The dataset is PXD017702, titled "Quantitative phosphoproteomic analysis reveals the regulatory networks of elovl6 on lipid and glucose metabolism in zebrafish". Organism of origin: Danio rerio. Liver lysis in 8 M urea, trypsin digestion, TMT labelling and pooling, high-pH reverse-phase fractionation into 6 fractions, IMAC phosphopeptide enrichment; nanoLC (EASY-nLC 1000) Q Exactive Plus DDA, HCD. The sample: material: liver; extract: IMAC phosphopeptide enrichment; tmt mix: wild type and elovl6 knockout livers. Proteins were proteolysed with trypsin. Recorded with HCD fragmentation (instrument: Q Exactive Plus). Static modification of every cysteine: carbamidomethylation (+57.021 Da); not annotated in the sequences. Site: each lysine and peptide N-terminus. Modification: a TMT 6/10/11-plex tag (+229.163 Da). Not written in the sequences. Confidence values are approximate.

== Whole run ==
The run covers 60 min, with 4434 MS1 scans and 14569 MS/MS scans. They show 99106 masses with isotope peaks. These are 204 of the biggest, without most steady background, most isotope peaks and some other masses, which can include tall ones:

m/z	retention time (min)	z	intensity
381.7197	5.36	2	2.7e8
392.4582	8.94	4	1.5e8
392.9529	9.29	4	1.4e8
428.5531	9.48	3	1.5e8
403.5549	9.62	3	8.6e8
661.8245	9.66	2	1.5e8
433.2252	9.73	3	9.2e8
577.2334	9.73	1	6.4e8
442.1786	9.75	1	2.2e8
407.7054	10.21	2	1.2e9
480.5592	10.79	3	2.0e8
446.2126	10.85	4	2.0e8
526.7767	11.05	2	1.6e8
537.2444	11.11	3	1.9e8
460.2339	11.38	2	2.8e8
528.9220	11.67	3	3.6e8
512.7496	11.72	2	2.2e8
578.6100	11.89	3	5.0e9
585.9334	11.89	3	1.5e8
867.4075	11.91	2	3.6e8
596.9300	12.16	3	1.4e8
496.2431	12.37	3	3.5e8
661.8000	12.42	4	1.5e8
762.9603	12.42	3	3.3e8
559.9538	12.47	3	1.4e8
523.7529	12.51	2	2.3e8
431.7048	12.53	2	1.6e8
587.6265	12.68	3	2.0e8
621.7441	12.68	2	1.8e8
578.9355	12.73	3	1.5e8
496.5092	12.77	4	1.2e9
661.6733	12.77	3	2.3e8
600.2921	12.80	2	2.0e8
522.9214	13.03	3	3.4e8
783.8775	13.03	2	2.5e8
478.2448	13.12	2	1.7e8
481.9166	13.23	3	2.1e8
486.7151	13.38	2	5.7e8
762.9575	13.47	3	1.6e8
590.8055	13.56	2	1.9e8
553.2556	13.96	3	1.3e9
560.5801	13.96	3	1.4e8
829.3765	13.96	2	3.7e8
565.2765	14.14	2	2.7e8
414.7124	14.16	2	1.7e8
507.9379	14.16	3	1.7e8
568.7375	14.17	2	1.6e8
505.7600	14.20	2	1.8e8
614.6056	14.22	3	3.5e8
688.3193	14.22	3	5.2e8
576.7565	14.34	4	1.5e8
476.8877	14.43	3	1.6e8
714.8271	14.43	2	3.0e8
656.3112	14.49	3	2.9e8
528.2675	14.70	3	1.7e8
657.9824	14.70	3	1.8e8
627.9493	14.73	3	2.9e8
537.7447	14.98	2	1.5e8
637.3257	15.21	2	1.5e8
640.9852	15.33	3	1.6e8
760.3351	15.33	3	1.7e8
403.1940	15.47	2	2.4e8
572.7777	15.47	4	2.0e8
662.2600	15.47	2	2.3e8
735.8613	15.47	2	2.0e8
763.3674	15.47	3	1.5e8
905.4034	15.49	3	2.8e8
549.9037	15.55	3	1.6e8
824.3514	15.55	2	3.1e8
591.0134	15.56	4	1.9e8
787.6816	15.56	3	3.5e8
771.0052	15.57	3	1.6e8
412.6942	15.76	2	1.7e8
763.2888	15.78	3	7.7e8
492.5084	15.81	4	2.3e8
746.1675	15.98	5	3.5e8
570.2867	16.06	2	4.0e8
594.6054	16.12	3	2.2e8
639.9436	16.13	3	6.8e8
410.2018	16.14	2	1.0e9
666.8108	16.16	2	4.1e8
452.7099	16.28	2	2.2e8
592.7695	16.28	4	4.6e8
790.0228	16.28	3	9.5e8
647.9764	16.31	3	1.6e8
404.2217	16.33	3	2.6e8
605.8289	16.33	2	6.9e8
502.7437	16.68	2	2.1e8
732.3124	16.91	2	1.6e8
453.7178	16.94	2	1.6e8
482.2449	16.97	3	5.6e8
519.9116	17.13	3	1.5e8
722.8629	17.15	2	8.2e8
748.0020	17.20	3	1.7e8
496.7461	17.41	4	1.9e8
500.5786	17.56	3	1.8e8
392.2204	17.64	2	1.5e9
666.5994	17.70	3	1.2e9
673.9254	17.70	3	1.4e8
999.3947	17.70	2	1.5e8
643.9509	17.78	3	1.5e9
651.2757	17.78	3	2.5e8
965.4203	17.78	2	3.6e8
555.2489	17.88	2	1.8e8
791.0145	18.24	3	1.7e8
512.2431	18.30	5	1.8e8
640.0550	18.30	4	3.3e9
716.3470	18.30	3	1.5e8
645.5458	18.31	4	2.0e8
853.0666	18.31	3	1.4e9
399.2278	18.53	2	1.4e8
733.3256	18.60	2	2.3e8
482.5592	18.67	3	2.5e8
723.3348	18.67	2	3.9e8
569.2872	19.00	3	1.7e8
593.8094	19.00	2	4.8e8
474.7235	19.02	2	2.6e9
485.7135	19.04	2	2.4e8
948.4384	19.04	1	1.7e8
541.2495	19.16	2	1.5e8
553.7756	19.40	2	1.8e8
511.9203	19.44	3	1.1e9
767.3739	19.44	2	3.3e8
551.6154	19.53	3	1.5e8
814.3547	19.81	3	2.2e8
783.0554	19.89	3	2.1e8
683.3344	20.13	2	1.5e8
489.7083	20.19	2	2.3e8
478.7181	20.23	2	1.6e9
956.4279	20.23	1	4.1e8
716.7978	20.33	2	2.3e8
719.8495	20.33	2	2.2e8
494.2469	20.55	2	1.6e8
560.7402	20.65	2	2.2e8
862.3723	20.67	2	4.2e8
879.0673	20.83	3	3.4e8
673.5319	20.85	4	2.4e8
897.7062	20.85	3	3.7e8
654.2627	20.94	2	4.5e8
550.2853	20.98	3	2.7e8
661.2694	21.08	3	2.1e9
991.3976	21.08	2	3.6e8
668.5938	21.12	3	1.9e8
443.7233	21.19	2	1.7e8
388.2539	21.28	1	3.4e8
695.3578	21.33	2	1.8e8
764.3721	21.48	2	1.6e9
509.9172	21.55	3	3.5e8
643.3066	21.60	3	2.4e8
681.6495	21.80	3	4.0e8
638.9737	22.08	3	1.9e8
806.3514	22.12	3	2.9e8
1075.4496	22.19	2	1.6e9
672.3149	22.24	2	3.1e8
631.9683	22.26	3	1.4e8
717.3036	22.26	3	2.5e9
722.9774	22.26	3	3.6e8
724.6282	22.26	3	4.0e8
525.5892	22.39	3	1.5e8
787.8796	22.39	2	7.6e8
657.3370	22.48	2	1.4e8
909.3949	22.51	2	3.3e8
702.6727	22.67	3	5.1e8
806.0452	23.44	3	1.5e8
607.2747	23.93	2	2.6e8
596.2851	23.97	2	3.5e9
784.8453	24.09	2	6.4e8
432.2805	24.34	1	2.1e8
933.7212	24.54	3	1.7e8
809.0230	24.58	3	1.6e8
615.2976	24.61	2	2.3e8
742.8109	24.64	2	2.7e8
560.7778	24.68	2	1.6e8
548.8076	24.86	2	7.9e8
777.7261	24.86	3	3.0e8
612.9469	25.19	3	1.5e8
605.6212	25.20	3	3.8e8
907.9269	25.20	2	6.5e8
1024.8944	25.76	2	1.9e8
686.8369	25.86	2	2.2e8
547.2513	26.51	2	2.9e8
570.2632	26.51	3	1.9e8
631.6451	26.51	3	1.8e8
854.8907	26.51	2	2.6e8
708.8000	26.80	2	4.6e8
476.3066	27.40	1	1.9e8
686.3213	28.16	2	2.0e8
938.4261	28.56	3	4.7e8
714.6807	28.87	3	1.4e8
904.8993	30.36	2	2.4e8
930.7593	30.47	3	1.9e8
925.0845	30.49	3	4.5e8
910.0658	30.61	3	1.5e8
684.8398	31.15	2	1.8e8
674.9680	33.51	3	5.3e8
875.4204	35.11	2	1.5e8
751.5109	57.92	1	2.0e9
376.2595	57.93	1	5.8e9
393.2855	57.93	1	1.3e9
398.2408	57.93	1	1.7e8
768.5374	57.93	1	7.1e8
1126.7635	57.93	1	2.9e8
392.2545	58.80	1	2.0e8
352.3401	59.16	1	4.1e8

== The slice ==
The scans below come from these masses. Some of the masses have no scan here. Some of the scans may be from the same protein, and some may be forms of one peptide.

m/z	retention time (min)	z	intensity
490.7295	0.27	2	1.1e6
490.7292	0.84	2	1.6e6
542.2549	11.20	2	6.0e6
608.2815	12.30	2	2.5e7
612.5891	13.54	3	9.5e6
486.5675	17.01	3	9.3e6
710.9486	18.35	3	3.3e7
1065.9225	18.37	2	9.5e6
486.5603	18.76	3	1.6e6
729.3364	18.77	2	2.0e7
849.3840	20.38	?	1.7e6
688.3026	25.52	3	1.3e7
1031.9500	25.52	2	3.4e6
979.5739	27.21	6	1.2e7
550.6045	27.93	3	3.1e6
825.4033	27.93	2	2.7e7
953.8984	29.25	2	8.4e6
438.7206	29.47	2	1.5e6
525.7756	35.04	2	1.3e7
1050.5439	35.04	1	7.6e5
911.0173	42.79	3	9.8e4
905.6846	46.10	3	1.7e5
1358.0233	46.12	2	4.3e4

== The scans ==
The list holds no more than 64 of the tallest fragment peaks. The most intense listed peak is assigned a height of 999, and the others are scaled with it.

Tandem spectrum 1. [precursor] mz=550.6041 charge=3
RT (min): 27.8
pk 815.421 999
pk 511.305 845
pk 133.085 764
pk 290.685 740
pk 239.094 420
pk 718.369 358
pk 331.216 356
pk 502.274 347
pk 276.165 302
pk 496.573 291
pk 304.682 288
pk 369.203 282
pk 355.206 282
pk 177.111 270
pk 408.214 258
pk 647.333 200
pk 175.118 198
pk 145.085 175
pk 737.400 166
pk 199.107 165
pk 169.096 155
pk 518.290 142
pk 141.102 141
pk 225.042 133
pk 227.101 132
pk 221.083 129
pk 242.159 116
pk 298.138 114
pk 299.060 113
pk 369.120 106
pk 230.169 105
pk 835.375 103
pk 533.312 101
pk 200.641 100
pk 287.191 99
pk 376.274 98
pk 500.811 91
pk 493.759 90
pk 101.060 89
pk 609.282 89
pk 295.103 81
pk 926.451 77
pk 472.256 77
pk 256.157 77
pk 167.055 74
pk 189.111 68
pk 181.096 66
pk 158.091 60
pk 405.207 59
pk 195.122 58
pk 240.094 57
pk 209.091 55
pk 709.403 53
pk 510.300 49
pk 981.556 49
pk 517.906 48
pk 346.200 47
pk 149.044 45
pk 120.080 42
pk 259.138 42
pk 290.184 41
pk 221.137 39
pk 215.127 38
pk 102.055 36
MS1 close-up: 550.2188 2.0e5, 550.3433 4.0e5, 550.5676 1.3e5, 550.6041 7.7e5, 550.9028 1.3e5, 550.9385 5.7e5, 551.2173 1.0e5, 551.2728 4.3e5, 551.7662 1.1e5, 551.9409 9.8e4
Peaks accounted for:
- 175.118: y1
- 276.165: y2
- 405.207: y3
- 518.290: y4
- 647.333: y5
- 718.369: y6
- 815.421: y7
- 408.214: y7++
- 331.216: b1
- 609.282: b3
- 835.375: b5
- 158.091: y1-NH3
- 259.138: y2-NH3
- 926.451: y8-H2O
- 511.305: b3-H3PO4
- 737.400: b5-H3PO4
- 298.138: internal-EPA
- 102.055: immonium E
- 230.169: intact tag
Likeliest peptide: TPT[Phospho]PEPAELETR 98%
Source protein: Nuclear receptor-binding protein (nrbp1, A4VCF2)

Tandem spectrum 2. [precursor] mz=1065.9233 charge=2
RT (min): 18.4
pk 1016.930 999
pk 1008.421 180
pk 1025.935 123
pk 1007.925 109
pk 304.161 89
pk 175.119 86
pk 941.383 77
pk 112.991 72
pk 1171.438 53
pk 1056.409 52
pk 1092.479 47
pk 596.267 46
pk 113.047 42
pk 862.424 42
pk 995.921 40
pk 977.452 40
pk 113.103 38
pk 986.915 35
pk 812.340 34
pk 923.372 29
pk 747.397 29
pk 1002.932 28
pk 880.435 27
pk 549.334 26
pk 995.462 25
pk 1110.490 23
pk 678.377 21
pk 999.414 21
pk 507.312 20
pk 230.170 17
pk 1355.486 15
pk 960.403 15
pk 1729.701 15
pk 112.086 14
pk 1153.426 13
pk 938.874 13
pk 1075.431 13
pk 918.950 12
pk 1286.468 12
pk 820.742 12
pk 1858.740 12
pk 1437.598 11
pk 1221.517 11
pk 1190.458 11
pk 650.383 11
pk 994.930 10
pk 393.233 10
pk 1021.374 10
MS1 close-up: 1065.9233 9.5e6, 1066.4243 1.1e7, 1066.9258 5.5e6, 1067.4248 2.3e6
Peaks accounted for:
- 175.119: y1
- 304.161: y2
- 596.267: y4
- 812.340: y6
- 941.383: y7
- 1056.409: y8
- 1171.438: y9
- 1286.468: y10
- 393.233: b1
- 549.334: b2
- 678.377: b3
- 960.403: b5
- 1075.431: b6
- 1190.458: b7
- 923.372: y7-H2O
- 1153.426: y9-H2O
- 1355.486: y11-H3PO4
- 747.397: b4-H3PO4
- 862.424: b5-H3PO4
- 977.452: b6-H3PO4
- 1092.479: b7-H3PO4
- 1221.517: b8-H3PO4
- 1437.598: b10-H3PO4
- 1729.701: b12-H3PO4
- 1858.740: b13-H3PO4
- 650.383: a3
- 1016.930: prec-H3PO4++
- 112.086: immonium R-NH3
- 230.170: intact tag
Likeliest peptide: YRES[Phospho]DDDESEYEER 99%
Source protein: RNA demethylase ALKBH5 (alkbh5, Q08BA6)

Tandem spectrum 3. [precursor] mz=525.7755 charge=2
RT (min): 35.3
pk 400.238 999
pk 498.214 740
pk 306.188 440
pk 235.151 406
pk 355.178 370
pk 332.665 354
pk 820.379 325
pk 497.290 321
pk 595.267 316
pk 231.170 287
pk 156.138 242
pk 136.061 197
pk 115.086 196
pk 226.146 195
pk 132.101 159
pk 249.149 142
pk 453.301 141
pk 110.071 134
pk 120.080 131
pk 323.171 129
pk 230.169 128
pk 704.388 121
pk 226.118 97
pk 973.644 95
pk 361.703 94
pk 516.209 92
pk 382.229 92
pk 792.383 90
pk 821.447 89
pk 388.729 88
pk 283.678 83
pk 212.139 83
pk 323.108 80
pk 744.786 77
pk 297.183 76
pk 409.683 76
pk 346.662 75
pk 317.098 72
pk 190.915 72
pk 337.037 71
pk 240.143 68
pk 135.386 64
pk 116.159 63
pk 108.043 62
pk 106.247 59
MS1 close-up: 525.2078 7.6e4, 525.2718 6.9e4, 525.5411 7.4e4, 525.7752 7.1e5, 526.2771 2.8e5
Peaks accounted for:
- 132.101: y1
- 231.170: y2
- 498.214: b2
- 595.267: b3
- 820.379: b5
- 400.238: b2-H3PO4
- 497.290: b3-H3PO4
- 792.383: a5
- 323.171: internal-PPQ
- 230.169: intact tag
Likeliest peptide: ST[Phospho]PPQVL 65%; or S[Phospho]TPPQVL 30%
Source protein: WW domain-containing oxidoreductase (wwox, Q803A8)

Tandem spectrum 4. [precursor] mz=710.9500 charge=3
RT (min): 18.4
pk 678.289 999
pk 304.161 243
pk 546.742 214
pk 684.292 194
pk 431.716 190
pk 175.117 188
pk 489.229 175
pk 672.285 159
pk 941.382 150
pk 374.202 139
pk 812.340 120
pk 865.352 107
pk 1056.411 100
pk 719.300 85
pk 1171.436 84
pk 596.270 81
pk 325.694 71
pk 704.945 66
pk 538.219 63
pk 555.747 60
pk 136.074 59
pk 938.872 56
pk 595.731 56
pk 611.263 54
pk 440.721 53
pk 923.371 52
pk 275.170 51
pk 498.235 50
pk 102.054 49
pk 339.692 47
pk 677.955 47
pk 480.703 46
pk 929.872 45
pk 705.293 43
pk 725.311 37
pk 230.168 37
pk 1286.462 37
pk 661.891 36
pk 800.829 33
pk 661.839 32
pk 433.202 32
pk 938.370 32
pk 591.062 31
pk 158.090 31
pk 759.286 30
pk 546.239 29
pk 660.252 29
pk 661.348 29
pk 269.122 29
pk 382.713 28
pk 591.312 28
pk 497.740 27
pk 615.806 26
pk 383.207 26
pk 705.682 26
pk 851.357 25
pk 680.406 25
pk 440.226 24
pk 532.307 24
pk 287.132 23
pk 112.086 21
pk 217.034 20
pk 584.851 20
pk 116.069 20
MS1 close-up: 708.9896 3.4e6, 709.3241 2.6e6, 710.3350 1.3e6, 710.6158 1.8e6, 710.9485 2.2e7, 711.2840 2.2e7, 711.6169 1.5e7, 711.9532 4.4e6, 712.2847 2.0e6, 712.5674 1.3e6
The same neutral mass as scan 2, in a different charge state and at about the same time. Shared peaks include scan 2's y1, y2, y4, y6, y7, y8, y9 and y10.
Peaks accounted for:
- 175.117: y1
- 304.161: y2
- 433.202: y3
- 596.270: y4
- 725.311: y5
- 812.340: y6
- 941.382: y7
- 1056.411: y8
- 1171.436: y9
- 1286.462: y10
- 275.170: b2++
- 339.692: b3++
- 480.703: b5++
- 538.219: b6++
- 595.731: b7++
- 660.252: b8++
- 158.090: y1-NH3
- 287.132: y2-NH3
- 923.371: y7-H2O
- 532.307: b2-NH3
- 661.348: b3-NH3
- 374.202: b4-H3PO4++
- 431.716: b5-H3PO4++
- 489.229: b6-H3PO4++
- 546.742: b7-H3PO4++
- 611.263: b8-H3PO4++
- 719.300: b10-H3PO4++
- 759.286: b10-H2O++
- 800.829: b11-H3PO4++
- 865.352: b12-H3PO4++
- 929.872: b13-H3PO4++
- 678.289: prec-H3PO4+++
- 704.945: prec-H2O+++
- 102.054: immonium E
- 112.086: immonium R-NH3
- 136.074: immonium Y
- 230.168: intact tag
Likeliest peptide: YRES[Phospho]DDDESEYEER 99%
Source protein: RNA demethylase ALKBH5 (alkbh5, Q08BA6)

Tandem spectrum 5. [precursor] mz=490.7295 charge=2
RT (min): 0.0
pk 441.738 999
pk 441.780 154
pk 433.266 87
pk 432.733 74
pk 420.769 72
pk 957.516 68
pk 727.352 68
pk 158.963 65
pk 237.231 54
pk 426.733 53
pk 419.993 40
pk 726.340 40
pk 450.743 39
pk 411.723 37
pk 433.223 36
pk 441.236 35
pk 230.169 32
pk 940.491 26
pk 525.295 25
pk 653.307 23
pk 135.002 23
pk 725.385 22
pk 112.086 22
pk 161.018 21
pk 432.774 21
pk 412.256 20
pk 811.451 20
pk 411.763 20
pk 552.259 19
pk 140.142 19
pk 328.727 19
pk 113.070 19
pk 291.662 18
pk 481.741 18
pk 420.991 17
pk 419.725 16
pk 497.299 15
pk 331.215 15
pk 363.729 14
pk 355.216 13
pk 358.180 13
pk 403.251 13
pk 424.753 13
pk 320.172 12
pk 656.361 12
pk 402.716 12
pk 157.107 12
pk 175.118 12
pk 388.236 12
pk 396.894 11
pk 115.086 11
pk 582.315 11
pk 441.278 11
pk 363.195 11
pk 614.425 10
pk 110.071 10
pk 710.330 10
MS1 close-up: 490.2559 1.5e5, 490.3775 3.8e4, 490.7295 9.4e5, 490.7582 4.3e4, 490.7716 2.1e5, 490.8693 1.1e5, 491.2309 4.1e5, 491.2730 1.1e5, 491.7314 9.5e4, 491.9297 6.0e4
Peaks accounted for:
- 175.118: y1
- 331.215: b1
- 388.236: b2
- 525.295: b3
- 582.315: b4
- 291.662: b4++
- 320.172: b5++
- 157.107: y1-H2O
- 358.180: y4-H3PO4
- 552.259: y6-H3PO4
- 497.299: a3
- 441.738: prec-H3PO4++
- 110.071: immonium H
- 112.086: immonium R-NH3
- 230.169: intact tag
Likeliest peptide: TGHGGS[Phospho]R 99%
Source protein: non-specific serine/threonine protein kinase (csnk1g2a, A0A8M2BIW9)

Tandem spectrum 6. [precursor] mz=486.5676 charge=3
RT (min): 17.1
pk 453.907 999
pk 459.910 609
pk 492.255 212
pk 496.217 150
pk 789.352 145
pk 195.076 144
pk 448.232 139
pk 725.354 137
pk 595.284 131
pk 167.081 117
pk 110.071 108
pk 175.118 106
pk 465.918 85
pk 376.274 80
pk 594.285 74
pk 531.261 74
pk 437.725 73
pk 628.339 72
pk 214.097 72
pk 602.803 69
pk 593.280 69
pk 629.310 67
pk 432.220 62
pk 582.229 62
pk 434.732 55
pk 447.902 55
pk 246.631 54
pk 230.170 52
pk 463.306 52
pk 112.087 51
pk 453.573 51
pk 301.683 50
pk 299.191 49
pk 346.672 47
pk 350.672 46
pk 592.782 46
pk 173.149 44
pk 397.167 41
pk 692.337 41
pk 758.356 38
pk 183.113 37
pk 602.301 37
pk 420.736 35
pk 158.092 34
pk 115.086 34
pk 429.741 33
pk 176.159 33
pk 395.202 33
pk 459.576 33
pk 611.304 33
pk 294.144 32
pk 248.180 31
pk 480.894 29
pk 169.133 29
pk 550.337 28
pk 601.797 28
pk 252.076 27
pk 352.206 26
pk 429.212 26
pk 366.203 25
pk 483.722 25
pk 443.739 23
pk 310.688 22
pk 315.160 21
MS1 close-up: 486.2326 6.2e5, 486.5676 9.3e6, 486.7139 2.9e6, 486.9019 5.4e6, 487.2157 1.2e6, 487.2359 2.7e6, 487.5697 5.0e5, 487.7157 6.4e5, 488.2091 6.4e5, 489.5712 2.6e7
Peaks accounted for:
- 175.118: y1
- 395.202: y3
- 492.255: y4
- 246.631: y4++
- 629.310: y5
- 315.160: y5++
- 758.356: y6
- 531.261: y8++
- 397.167: b1
- 350.672: b3++
- 483.722: b5++
- 158.092: y1-NH3
- 301.683: b3-H3PO4++
- 366.203: b4-H3PO4++
- 434.732: b5-H3PO4++
- 453.907: prec-H3PO4+++
- 480.894: prec-NH3+++
- 110.071: immonium H
- 112.087: immonium R-NH3
- 230.170: intact tag
Likeliest peptide: S[Phospho]FREHPYGR 99%
Source protein: KH domain-containing, RNA-binding, signal transduction-associated protein 1 (khdrbs1a, Q6NW56)

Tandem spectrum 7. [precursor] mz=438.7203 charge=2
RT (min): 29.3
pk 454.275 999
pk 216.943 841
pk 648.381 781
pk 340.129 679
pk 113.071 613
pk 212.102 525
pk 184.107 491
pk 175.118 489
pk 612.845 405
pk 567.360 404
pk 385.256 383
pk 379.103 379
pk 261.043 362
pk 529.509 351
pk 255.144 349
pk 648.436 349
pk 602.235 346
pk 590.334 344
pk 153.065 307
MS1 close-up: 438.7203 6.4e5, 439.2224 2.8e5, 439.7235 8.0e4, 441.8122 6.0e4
Peaks accounted for: none made
Likeliest peptide: unknown

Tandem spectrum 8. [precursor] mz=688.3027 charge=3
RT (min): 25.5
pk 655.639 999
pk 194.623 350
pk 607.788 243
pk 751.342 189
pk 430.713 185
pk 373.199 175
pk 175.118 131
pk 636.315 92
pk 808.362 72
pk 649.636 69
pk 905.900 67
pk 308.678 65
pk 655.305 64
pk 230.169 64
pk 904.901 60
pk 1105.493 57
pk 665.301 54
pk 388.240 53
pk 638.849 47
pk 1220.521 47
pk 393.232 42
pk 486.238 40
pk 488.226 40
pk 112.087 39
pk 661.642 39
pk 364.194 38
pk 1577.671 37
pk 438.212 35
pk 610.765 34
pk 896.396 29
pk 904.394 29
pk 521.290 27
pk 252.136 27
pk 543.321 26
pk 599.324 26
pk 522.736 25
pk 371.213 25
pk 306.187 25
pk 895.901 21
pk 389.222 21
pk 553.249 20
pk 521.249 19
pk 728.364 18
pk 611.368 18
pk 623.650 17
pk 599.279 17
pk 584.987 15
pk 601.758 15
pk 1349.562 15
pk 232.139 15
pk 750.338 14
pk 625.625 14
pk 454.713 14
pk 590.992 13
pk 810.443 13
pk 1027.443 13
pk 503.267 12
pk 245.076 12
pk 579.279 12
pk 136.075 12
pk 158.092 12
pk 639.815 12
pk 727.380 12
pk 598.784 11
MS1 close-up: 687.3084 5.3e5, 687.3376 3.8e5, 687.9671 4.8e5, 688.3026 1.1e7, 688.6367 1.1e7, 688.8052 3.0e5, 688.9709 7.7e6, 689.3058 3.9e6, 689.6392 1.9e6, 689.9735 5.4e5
Peaks accounted for:
- 175.118: y1
- 388.240: y3
- 194.623: y3++
- 503.267: y4
- 252.136: y4++
- 308.678: y5++
- 373.199: y6++
- 430.713: y7++
- 488.226: y8++
- 393.232: b1
- 521.290: b2
- 636.315: b3
- 751.342: b4
- 808.362: b5
- 158.092: y1-NH3
- 371.213: y3-NH3
- 486.238: y4-NH3
- 599.324: y5-NH3
- 727.380: y6-H2O
- 728.364: y6-NH3
- 364.194: y6-H2O++
- 522.736: y9-H3PO4++
- 579.279: y10-H3PO4++
- 607.788: y11-H3PO4++
- 665.301: y12-H3PO4++
- 1105.493: b8-H3PO4
- 1220.521: b9-H3PO4
- 1349.562: b10-H3PO4
- 1577.671: b12-H3PO4
- 895.901: b14-H3PO4++
- 655.639: prec-H3PO4+++
- 245.076: internal-DE
- 112.087: immonium R-NH3
- 136.075: immonium Y
- 230.169: intact tag
- 896.396: b14-H3PO4++ M+1
Likeliest peptide: YQDDGIS[Phospho]DDEIDGRR 99%
Source protein: [histone H3]-dimethyl-L-lysine(36) demethylase (kdm2aa, A0A8M2B724)

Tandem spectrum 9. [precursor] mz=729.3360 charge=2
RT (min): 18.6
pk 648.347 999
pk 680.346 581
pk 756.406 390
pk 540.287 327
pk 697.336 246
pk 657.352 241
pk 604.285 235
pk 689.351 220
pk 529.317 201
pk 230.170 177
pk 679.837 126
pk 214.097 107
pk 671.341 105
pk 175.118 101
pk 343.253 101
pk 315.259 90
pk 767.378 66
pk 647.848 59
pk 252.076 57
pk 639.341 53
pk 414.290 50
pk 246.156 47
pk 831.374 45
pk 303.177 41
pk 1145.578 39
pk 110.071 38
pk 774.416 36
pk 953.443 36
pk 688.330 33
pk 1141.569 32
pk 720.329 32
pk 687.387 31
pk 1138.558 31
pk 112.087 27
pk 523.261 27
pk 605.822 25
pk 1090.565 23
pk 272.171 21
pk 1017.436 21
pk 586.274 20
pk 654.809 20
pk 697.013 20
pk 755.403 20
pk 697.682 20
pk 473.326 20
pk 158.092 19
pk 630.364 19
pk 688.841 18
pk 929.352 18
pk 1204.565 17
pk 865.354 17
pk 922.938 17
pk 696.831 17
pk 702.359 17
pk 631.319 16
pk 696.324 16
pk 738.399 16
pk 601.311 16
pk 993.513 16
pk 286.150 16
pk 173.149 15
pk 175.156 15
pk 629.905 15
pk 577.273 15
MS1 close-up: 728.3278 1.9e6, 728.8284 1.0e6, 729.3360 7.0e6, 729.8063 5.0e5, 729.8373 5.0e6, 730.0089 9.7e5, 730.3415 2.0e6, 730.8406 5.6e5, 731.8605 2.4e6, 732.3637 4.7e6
Peaks accounted for:
- 175.118: y1
- 303.177: y2
- 604.285: y5
- 929.352: y8
- 343.253: b1
- 414.290: b2
- 529.317: b3
- 630.364: b4
- 687.387: b5
- 158.092: y1-NH3
- 286.150: y2-NH3
- 540.287: y5-CH4SO
- 831.374: y8-H3PO4
- 865.354: y8-CH4SO
- 1017.436: y10-H3PO4
- 756.406: b6-H3PO4
- 315.259: a1
- 680.346: prec-H3PO4++
- 697.336: prec-CH4SO++
- 720.329: prec-H2O++
- 112.087: immonium R-NH3
- 230.170: intact tag
Likeliest peptide: IADTGS[Phospho]PGM[Oxidation]QR 99%
Source protein: plus-end-directed kinesin ATPase (kif1b, A0AB32TD35)

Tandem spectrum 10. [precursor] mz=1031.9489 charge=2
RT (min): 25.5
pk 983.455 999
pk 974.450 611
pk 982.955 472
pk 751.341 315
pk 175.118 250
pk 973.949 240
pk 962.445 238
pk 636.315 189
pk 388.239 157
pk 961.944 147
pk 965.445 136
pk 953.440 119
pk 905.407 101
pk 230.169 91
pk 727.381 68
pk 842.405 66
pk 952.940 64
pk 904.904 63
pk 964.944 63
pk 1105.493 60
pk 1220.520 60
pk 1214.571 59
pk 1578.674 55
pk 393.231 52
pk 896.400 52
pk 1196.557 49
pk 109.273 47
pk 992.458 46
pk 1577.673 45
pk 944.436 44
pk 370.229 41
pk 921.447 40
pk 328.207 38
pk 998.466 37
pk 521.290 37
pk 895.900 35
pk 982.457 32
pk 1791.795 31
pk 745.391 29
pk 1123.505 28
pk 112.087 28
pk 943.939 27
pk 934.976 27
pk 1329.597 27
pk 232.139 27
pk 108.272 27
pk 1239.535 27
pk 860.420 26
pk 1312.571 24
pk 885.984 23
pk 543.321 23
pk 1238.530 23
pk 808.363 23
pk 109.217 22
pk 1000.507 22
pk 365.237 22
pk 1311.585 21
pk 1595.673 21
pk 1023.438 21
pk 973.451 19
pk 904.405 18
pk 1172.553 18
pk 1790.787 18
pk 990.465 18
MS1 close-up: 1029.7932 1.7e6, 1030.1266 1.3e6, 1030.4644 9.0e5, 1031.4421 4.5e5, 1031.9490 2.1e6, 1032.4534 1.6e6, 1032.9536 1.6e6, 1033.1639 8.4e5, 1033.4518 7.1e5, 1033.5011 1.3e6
The same neutral mass as scan 8, at another charge and at about the same time. The peaks in common include scan 8's b1, b2, b3, b4, b5, y1 and y3.
Peaks accounted for:
- 175.118: y1
- 388.239: y3
- 745.391: y6
- 860.420: y7
- 393.231: b1
- 521.290: b2
- 636.315: b3
- 751.341: b4
- 808.363: b5
- 921.447: b6
- 370.229: y3-H2O
- 727.381: y6-H2O
- 842.405: y7-H2O
- 1214.571: y11-H3PO4
- 1329.597: y12-H3PO4
- 990.465: b7-H3PO4
- 1105.493: b8-H3PO4
- 1220.520: b9-H3PO4
- 1577.673: b12-H3PO4
- 1790.787: b14-H3PO4
- 895.900: b14-H3PO4++
- 365.237: a1
- 982.955: prec-H3PO4++
- 1023.438: prec-NH3++
- 112.087: immonium R-NH3
- 230.169: intact tag
- 896.400: b14-H3PO4++ M+1
- 983.455: prec-H3PO4++ M+1
- 1578.674: b12-H3PO4 M+1
- 1791.795: b14-H3PO4 M+1
Likeliest peptide: YQDDGIS[Phospho]DDEIDGRR 99%
Source protein: [histone H3]-dimethyl-L-lysine(36) demethylase (kdm2aa, A0A8M2B724)

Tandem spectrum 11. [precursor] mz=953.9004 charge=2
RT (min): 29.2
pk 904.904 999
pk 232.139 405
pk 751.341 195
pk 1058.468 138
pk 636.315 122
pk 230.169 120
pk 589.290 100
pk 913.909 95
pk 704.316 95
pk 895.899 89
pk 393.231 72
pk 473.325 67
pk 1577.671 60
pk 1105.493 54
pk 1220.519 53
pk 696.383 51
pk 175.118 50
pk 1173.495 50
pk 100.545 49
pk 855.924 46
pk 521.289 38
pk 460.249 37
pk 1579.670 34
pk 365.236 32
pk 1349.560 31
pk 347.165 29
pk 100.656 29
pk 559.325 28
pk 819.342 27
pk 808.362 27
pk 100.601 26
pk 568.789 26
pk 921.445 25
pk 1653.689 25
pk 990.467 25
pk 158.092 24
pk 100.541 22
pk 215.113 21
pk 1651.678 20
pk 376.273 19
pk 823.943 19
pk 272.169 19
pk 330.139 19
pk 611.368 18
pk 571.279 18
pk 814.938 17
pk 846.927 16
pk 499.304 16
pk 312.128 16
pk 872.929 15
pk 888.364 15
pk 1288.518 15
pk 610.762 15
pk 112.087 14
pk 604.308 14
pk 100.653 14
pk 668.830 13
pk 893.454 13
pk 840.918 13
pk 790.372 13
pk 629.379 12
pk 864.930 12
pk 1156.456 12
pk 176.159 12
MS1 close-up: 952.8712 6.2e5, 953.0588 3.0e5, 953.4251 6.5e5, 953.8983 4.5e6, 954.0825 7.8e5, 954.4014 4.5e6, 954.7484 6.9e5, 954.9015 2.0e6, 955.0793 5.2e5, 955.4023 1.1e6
Against scan 10, the neutral mass is about 156.10 Da lighter. Shared peaks include that scan's b1, b2, b3, b4, b5, b6 and y1. Moved by the same mass: that scan's y3 to 232.139 (y2 here), y6 to 589.290 (y5 here), y7 to 704.316 (y6 here).
Peaks accounted for:
- 175.118: y1
- 232.139: y2
- 347.165: y3
- 460.249: y4
- 589.290: y5
- 704.316: y6
- 819.342: y7
- 393.231: b1
- 521.289: b2
- 636.315: b3
- 751.341: b4
- 808.362: b5
- 921.445: b6
- 158.092: y1-NH3
- 215.113: y2-NH3
- 330.139: y3-NH3
- 571.279: y5-H2O
- 888.364: y8-H3PO4
- 1058.468: y10-H3PO4
- 1173.495: y11-H3PO4
- 1288.518: y12-H3PO4
- 990.467: b7-H3PO4
- 1105.493: b8-H3PO4
- 1220.519: b9-H3PO4
- 1349.560: b10-H3PO4
- 1577.671: b12-H3PO4
- 365.236: a1
- 893.454: a6
- 904.904: prec-H3PO4++
- 112.087: immonium R-NH3
- 230.169: intact tag
Likeliest peptide: YQDDGIS[Phospho]DDEIDGR 99%
Source protein: [histone H3]-dimethyl-L-lysine(36) demethylase (kdm2aa, A0A8M2B724)

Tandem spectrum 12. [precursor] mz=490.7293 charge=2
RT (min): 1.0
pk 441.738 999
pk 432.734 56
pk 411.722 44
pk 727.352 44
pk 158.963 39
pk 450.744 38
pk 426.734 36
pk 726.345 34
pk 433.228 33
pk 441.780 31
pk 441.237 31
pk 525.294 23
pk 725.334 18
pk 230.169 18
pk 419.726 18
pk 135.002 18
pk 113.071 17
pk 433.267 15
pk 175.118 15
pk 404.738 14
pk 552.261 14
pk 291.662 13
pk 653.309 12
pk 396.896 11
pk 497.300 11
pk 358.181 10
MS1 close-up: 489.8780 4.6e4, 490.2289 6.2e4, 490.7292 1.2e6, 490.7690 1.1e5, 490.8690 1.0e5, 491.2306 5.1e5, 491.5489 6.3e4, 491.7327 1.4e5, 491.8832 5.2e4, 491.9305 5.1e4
Same precursor as scan 5. Shared peaks include scan 5's b3, b4++ and y1.
Peaks accounted for:
- 175.118: y1
- 525.294: b3
- 291.662: b4++
- 358.181: y4-H3PO4
- 552.261: y6-H3PO4
- 497.300: a3
- 441.738: prec-H3PO4++
- 230.169: intact tag
Likeliest peptide: TGHGGS[Phospho]R 98%
Source protein: non-specific serine/threonine protein kinase (csnk1g2a, A0A8M2BIW9)

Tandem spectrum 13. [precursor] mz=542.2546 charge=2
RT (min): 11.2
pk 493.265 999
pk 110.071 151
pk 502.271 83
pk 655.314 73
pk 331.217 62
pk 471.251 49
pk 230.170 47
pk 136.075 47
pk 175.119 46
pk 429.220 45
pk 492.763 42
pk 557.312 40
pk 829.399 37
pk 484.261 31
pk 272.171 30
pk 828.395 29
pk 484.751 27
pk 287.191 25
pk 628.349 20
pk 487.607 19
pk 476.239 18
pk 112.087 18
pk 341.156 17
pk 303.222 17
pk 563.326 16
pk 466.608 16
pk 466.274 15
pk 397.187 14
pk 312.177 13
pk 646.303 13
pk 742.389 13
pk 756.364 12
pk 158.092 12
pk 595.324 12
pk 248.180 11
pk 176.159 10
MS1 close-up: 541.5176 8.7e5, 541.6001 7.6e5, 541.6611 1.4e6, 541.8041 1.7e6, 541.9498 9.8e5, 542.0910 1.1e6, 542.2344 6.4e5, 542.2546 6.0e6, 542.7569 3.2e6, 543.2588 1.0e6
Peaks accounted for:
- 175.119: y1
- 331.217: b1
- 557.312: b3
- 628.349: b4
- 742.389: b5
- 158.092: y1-NH3
- 429.220: y4-H3PO4
- 655.314: y6-H3PO4
- 303.222: a1
- 493.265: prec-H3PO4++
- 112.087: immonium R-NH3
- 230.170: intact tag
Likeliest peptide: TPEANS[Phospho]R 98%
Source protein: plus-end-directed kinesin ATPase (kif1b, A0AB32TD35)

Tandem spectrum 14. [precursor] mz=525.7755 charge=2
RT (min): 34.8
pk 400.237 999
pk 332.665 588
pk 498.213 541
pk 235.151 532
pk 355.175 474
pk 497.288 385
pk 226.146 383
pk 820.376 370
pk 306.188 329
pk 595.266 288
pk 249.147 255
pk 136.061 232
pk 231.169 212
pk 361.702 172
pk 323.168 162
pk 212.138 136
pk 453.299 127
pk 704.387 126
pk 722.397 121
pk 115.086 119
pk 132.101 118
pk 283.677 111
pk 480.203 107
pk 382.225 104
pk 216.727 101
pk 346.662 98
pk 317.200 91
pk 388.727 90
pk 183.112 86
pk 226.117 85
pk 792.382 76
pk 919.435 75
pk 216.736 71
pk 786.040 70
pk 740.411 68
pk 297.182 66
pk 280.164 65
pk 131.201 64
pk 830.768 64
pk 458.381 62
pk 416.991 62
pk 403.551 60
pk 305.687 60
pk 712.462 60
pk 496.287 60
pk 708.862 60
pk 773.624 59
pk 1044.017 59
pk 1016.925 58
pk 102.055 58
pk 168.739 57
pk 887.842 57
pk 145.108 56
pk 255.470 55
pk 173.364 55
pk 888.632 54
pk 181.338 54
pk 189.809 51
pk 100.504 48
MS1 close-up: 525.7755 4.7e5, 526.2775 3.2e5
Peaks accounted for:
- 132.101: y1
- 231.169: y2
- 317.200: b1
- 498.213: b2
- 595.266: b3
- 820.376: b5
- 919.435: b6
- 400.237: b2-H3PO4
- 480.203: b2-H2O
- 497.288: b3-H3PO4
- 722.397: b5-H3PO4
- 792.382: a5
- 323.168: internal-PPQ
Likeliest peptide: ST[Phospho]PPQVL 98%
Source protein: WW domain-containing oxidoreductase (wwox, Q803A8)

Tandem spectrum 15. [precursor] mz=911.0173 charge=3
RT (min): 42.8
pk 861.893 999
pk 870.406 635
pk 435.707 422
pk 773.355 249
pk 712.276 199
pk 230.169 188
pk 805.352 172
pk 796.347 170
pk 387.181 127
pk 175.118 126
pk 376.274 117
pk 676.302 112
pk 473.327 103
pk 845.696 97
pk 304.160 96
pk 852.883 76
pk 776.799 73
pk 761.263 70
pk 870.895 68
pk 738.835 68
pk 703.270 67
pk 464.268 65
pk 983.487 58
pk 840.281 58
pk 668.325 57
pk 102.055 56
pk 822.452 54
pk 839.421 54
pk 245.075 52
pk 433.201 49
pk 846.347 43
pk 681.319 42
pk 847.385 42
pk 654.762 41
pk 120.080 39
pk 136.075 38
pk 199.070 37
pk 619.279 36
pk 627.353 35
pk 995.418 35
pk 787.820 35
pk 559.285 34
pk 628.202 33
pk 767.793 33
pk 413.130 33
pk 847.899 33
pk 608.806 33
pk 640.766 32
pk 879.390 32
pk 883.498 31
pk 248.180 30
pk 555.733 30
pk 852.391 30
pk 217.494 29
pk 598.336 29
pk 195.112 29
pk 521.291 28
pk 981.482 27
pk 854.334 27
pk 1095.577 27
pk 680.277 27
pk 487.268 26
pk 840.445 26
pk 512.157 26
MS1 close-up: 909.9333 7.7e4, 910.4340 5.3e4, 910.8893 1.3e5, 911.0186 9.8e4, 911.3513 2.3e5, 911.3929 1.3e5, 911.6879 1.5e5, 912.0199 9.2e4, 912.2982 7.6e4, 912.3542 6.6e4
Peaks accounted for:
- 175.118: y1
- 304.160: y2
- 433.201: y3
- 619.279: y4
- 676.302: y5
- 773.355: y6
- 387.181: y6++
- 870.406: y7
- 435.707: y7++
- 983.487: y8
- 464.268: b2
- 521.291: b3
- 668.325: b4
- 852.391: y7-H2O
- 102.055: immonium E
- 136.075: immonium Y
- 230.169: intact tag
Likeliest peptide: YAGM[Oxidation]EDT[Phospho]DS[Phospho]EDELPPGWEER 99%
Source protein: WW domain-containing oxidoreductase (wwox, Q803A8)

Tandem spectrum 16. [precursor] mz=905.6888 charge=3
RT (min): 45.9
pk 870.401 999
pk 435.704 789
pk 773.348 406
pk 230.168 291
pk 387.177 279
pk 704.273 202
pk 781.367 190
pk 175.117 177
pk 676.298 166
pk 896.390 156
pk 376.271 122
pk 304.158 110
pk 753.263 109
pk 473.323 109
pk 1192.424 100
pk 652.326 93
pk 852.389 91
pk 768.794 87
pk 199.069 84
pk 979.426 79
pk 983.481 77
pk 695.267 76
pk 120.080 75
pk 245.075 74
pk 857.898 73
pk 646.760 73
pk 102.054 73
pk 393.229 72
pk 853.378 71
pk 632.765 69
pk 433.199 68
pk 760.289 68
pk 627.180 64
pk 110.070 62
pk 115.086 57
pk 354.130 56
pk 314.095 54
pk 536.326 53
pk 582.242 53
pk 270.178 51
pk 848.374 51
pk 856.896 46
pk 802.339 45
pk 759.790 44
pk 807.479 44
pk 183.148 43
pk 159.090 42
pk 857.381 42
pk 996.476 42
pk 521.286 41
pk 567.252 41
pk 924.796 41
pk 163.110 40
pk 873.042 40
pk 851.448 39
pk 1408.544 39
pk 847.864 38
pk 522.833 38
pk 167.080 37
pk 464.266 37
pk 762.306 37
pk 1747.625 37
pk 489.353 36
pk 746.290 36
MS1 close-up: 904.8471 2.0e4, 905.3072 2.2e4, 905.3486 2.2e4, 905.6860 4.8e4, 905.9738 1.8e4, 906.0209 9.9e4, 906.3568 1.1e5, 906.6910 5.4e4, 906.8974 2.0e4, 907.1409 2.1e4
Against scan 15, the neutral mass is about 15.99 Da lighter. Shared peaks include scan 15's y2, y3, y5, y6, y6++, y7, y7++ and y8. Shifted by that mass: scan 15's b4 to 652.326.
Peaks accounted for:
- 175.117: y1
- 304.158: y2
- 433.199: y3
- 676.298: y5
- 773.348: y6
- 387.177: y6++
- 870.401: y7
- 435.704: y7++
- 983.481: y8
- 393.229: b1
- 464.266: b2
- 521.286: b3
- 652.326: b4
- 781.367: b5
- 896.390: b6
- 1192.424: b8
- 852.389: y7-H2O
- 853.378: y7-NH3
- 979.426: b7-H3PO4
- 245.075: internal-ED
- 567.252: internal-PPGWE
- 102.054: immonium E
- 159.090: immonium W
- 230.168: intact tag
Likeliest peptide: YAGMEDT[Phospho]DS[Phospho]EDELPPGWEER 99%
Source protein: WW domain-containing oxidoreductase (wwox, Q803A8)

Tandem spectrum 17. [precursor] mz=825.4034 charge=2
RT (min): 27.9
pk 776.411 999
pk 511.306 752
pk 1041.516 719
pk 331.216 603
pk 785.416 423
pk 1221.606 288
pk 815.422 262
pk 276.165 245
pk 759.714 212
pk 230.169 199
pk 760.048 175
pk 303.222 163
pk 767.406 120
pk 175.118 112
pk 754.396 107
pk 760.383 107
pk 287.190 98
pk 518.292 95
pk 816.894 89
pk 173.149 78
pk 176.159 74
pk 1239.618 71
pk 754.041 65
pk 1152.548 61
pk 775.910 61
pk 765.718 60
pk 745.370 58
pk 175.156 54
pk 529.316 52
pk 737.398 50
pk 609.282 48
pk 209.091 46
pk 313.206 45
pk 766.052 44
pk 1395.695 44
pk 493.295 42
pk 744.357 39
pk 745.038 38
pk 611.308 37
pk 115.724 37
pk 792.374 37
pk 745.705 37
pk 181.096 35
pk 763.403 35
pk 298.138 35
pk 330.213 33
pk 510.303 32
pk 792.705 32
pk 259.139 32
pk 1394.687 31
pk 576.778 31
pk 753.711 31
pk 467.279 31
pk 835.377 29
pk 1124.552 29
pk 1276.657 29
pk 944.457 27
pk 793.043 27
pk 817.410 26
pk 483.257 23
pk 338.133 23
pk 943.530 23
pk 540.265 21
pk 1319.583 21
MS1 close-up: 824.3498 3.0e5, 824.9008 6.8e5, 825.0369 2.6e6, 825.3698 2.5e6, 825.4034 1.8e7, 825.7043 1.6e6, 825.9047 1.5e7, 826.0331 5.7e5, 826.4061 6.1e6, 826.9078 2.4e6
The same neutral mass as scan 1, in a different charge state and at about the same time. The peaks in common include that scan's b1, b3, b5, y1, y2, y4 and y7.
Peaks accounted for:
- 175.118: y1
- 276.165: y2
- 518.292: y4
- 815.422: y7
- 944.457: y8
- 1041.516: y9
- 1319.583: y11
- 331.216: b1
- 609.282: b3
- 835.377: b5
- 259.139: y2-NH3
- 1124.552: y10-H3PO4
- 1221.606: y11-H3PO4
- 611.308: y11-H3PO4++
- 511.306: b3-H3PO4
- 737.398: b5-H3PO4
- 1276.657: b10-H3PO4
- 303.222: a1
- 776.411: prec-H3PO4++
- 298.138: internal-EPA
- 540.265: internal-PAELE
- 230.169: intact tag
Likeliest peptide: TPT[Phospho]PEPAELETR 99%
Source protein: Nuclear receptor-binding protein (nrbp1, A4VCF2)

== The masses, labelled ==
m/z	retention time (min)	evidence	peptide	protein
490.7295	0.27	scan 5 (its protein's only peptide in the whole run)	TGHGGS[Phospho]R	csnk1g2a (rests on one peptide)
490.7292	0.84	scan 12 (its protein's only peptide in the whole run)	TGHGGS[Phospho]R	csnk1g2a (rests on one peptide)
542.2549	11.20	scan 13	TPEANS[Phospho]R	kif1b
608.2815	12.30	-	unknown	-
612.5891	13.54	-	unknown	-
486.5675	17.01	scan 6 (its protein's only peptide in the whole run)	S[Phospho]FREHPYGR	khdrbs1a (rests on one peptide)
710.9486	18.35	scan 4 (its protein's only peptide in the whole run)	YRES[Phospho]DDDESEYEER	alkbh5 (rests on one peptide)
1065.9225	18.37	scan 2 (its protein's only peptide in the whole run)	YRES[Phospho]DDDESEYEER	alkbh5 (rests on one peptide)
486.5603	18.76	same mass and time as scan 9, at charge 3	IADTGS[Phospho]PGM[Oxidation]QR	kif1b
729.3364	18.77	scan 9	IADTGS[Phospho]PGM[Oxidation]QR	kif1b
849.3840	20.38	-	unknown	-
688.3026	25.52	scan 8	YQDDGIS[Phospho]DDEIDGRR	kdm2aa
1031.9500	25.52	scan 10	YQDDGIS[Phospho]DDEIDGRR	kdm2aa
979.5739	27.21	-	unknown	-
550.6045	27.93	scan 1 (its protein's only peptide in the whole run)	TPT[Phospho]PEPAELETR	nrbp1 (rests on one peptide)
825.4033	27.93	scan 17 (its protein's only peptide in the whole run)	TPT[Phospho]PEPAELETR	nrbp1 (rests on one peptide)
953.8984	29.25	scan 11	YQDDGIS[Phospho]DDEIDGR	kdm2aa
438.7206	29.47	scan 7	unknown	-
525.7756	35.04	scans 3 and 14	ST[Phospho]PPQVL	wwox
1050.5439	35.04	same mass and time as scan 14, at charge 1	ST[Phospho]PPQVL	wwox
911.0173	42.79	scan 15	YAGM[Oxidation]EDT[Phospho]DS[Phospho]EDELPPGWEER	wwox
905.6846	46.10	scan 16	YAGMEDT[Phospho]DS[Phospho]EDELPPGWEER	wwox
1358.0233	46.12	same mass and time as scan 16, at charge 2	YAGMEDT[Phospho]DS[Phospho]EDELPPGWEER	wwox

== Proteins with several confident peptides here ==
- Scans 3, 14, 15 and 16: 2 peptides of WW domain-containing oxidoreductase (wwox, Q803A8). These scans cover residues 6-25 and 406-412 of its 412 residues.
- Scans 8, 10 and 11: 2 peptides of [histone H3]-dimethyl-L-lysine(36) demethylase (kdm2aa, A0A8M2B724). These scans cover residues 45-59 of its 1318 residues.
- Scans 9 and 13: 2 peptides of plus-end-directed kinesin ATPase (kif1b, A0AB32TD35). These scans cover residues 1565-1575 and 1760-1766 of its 1927 residues.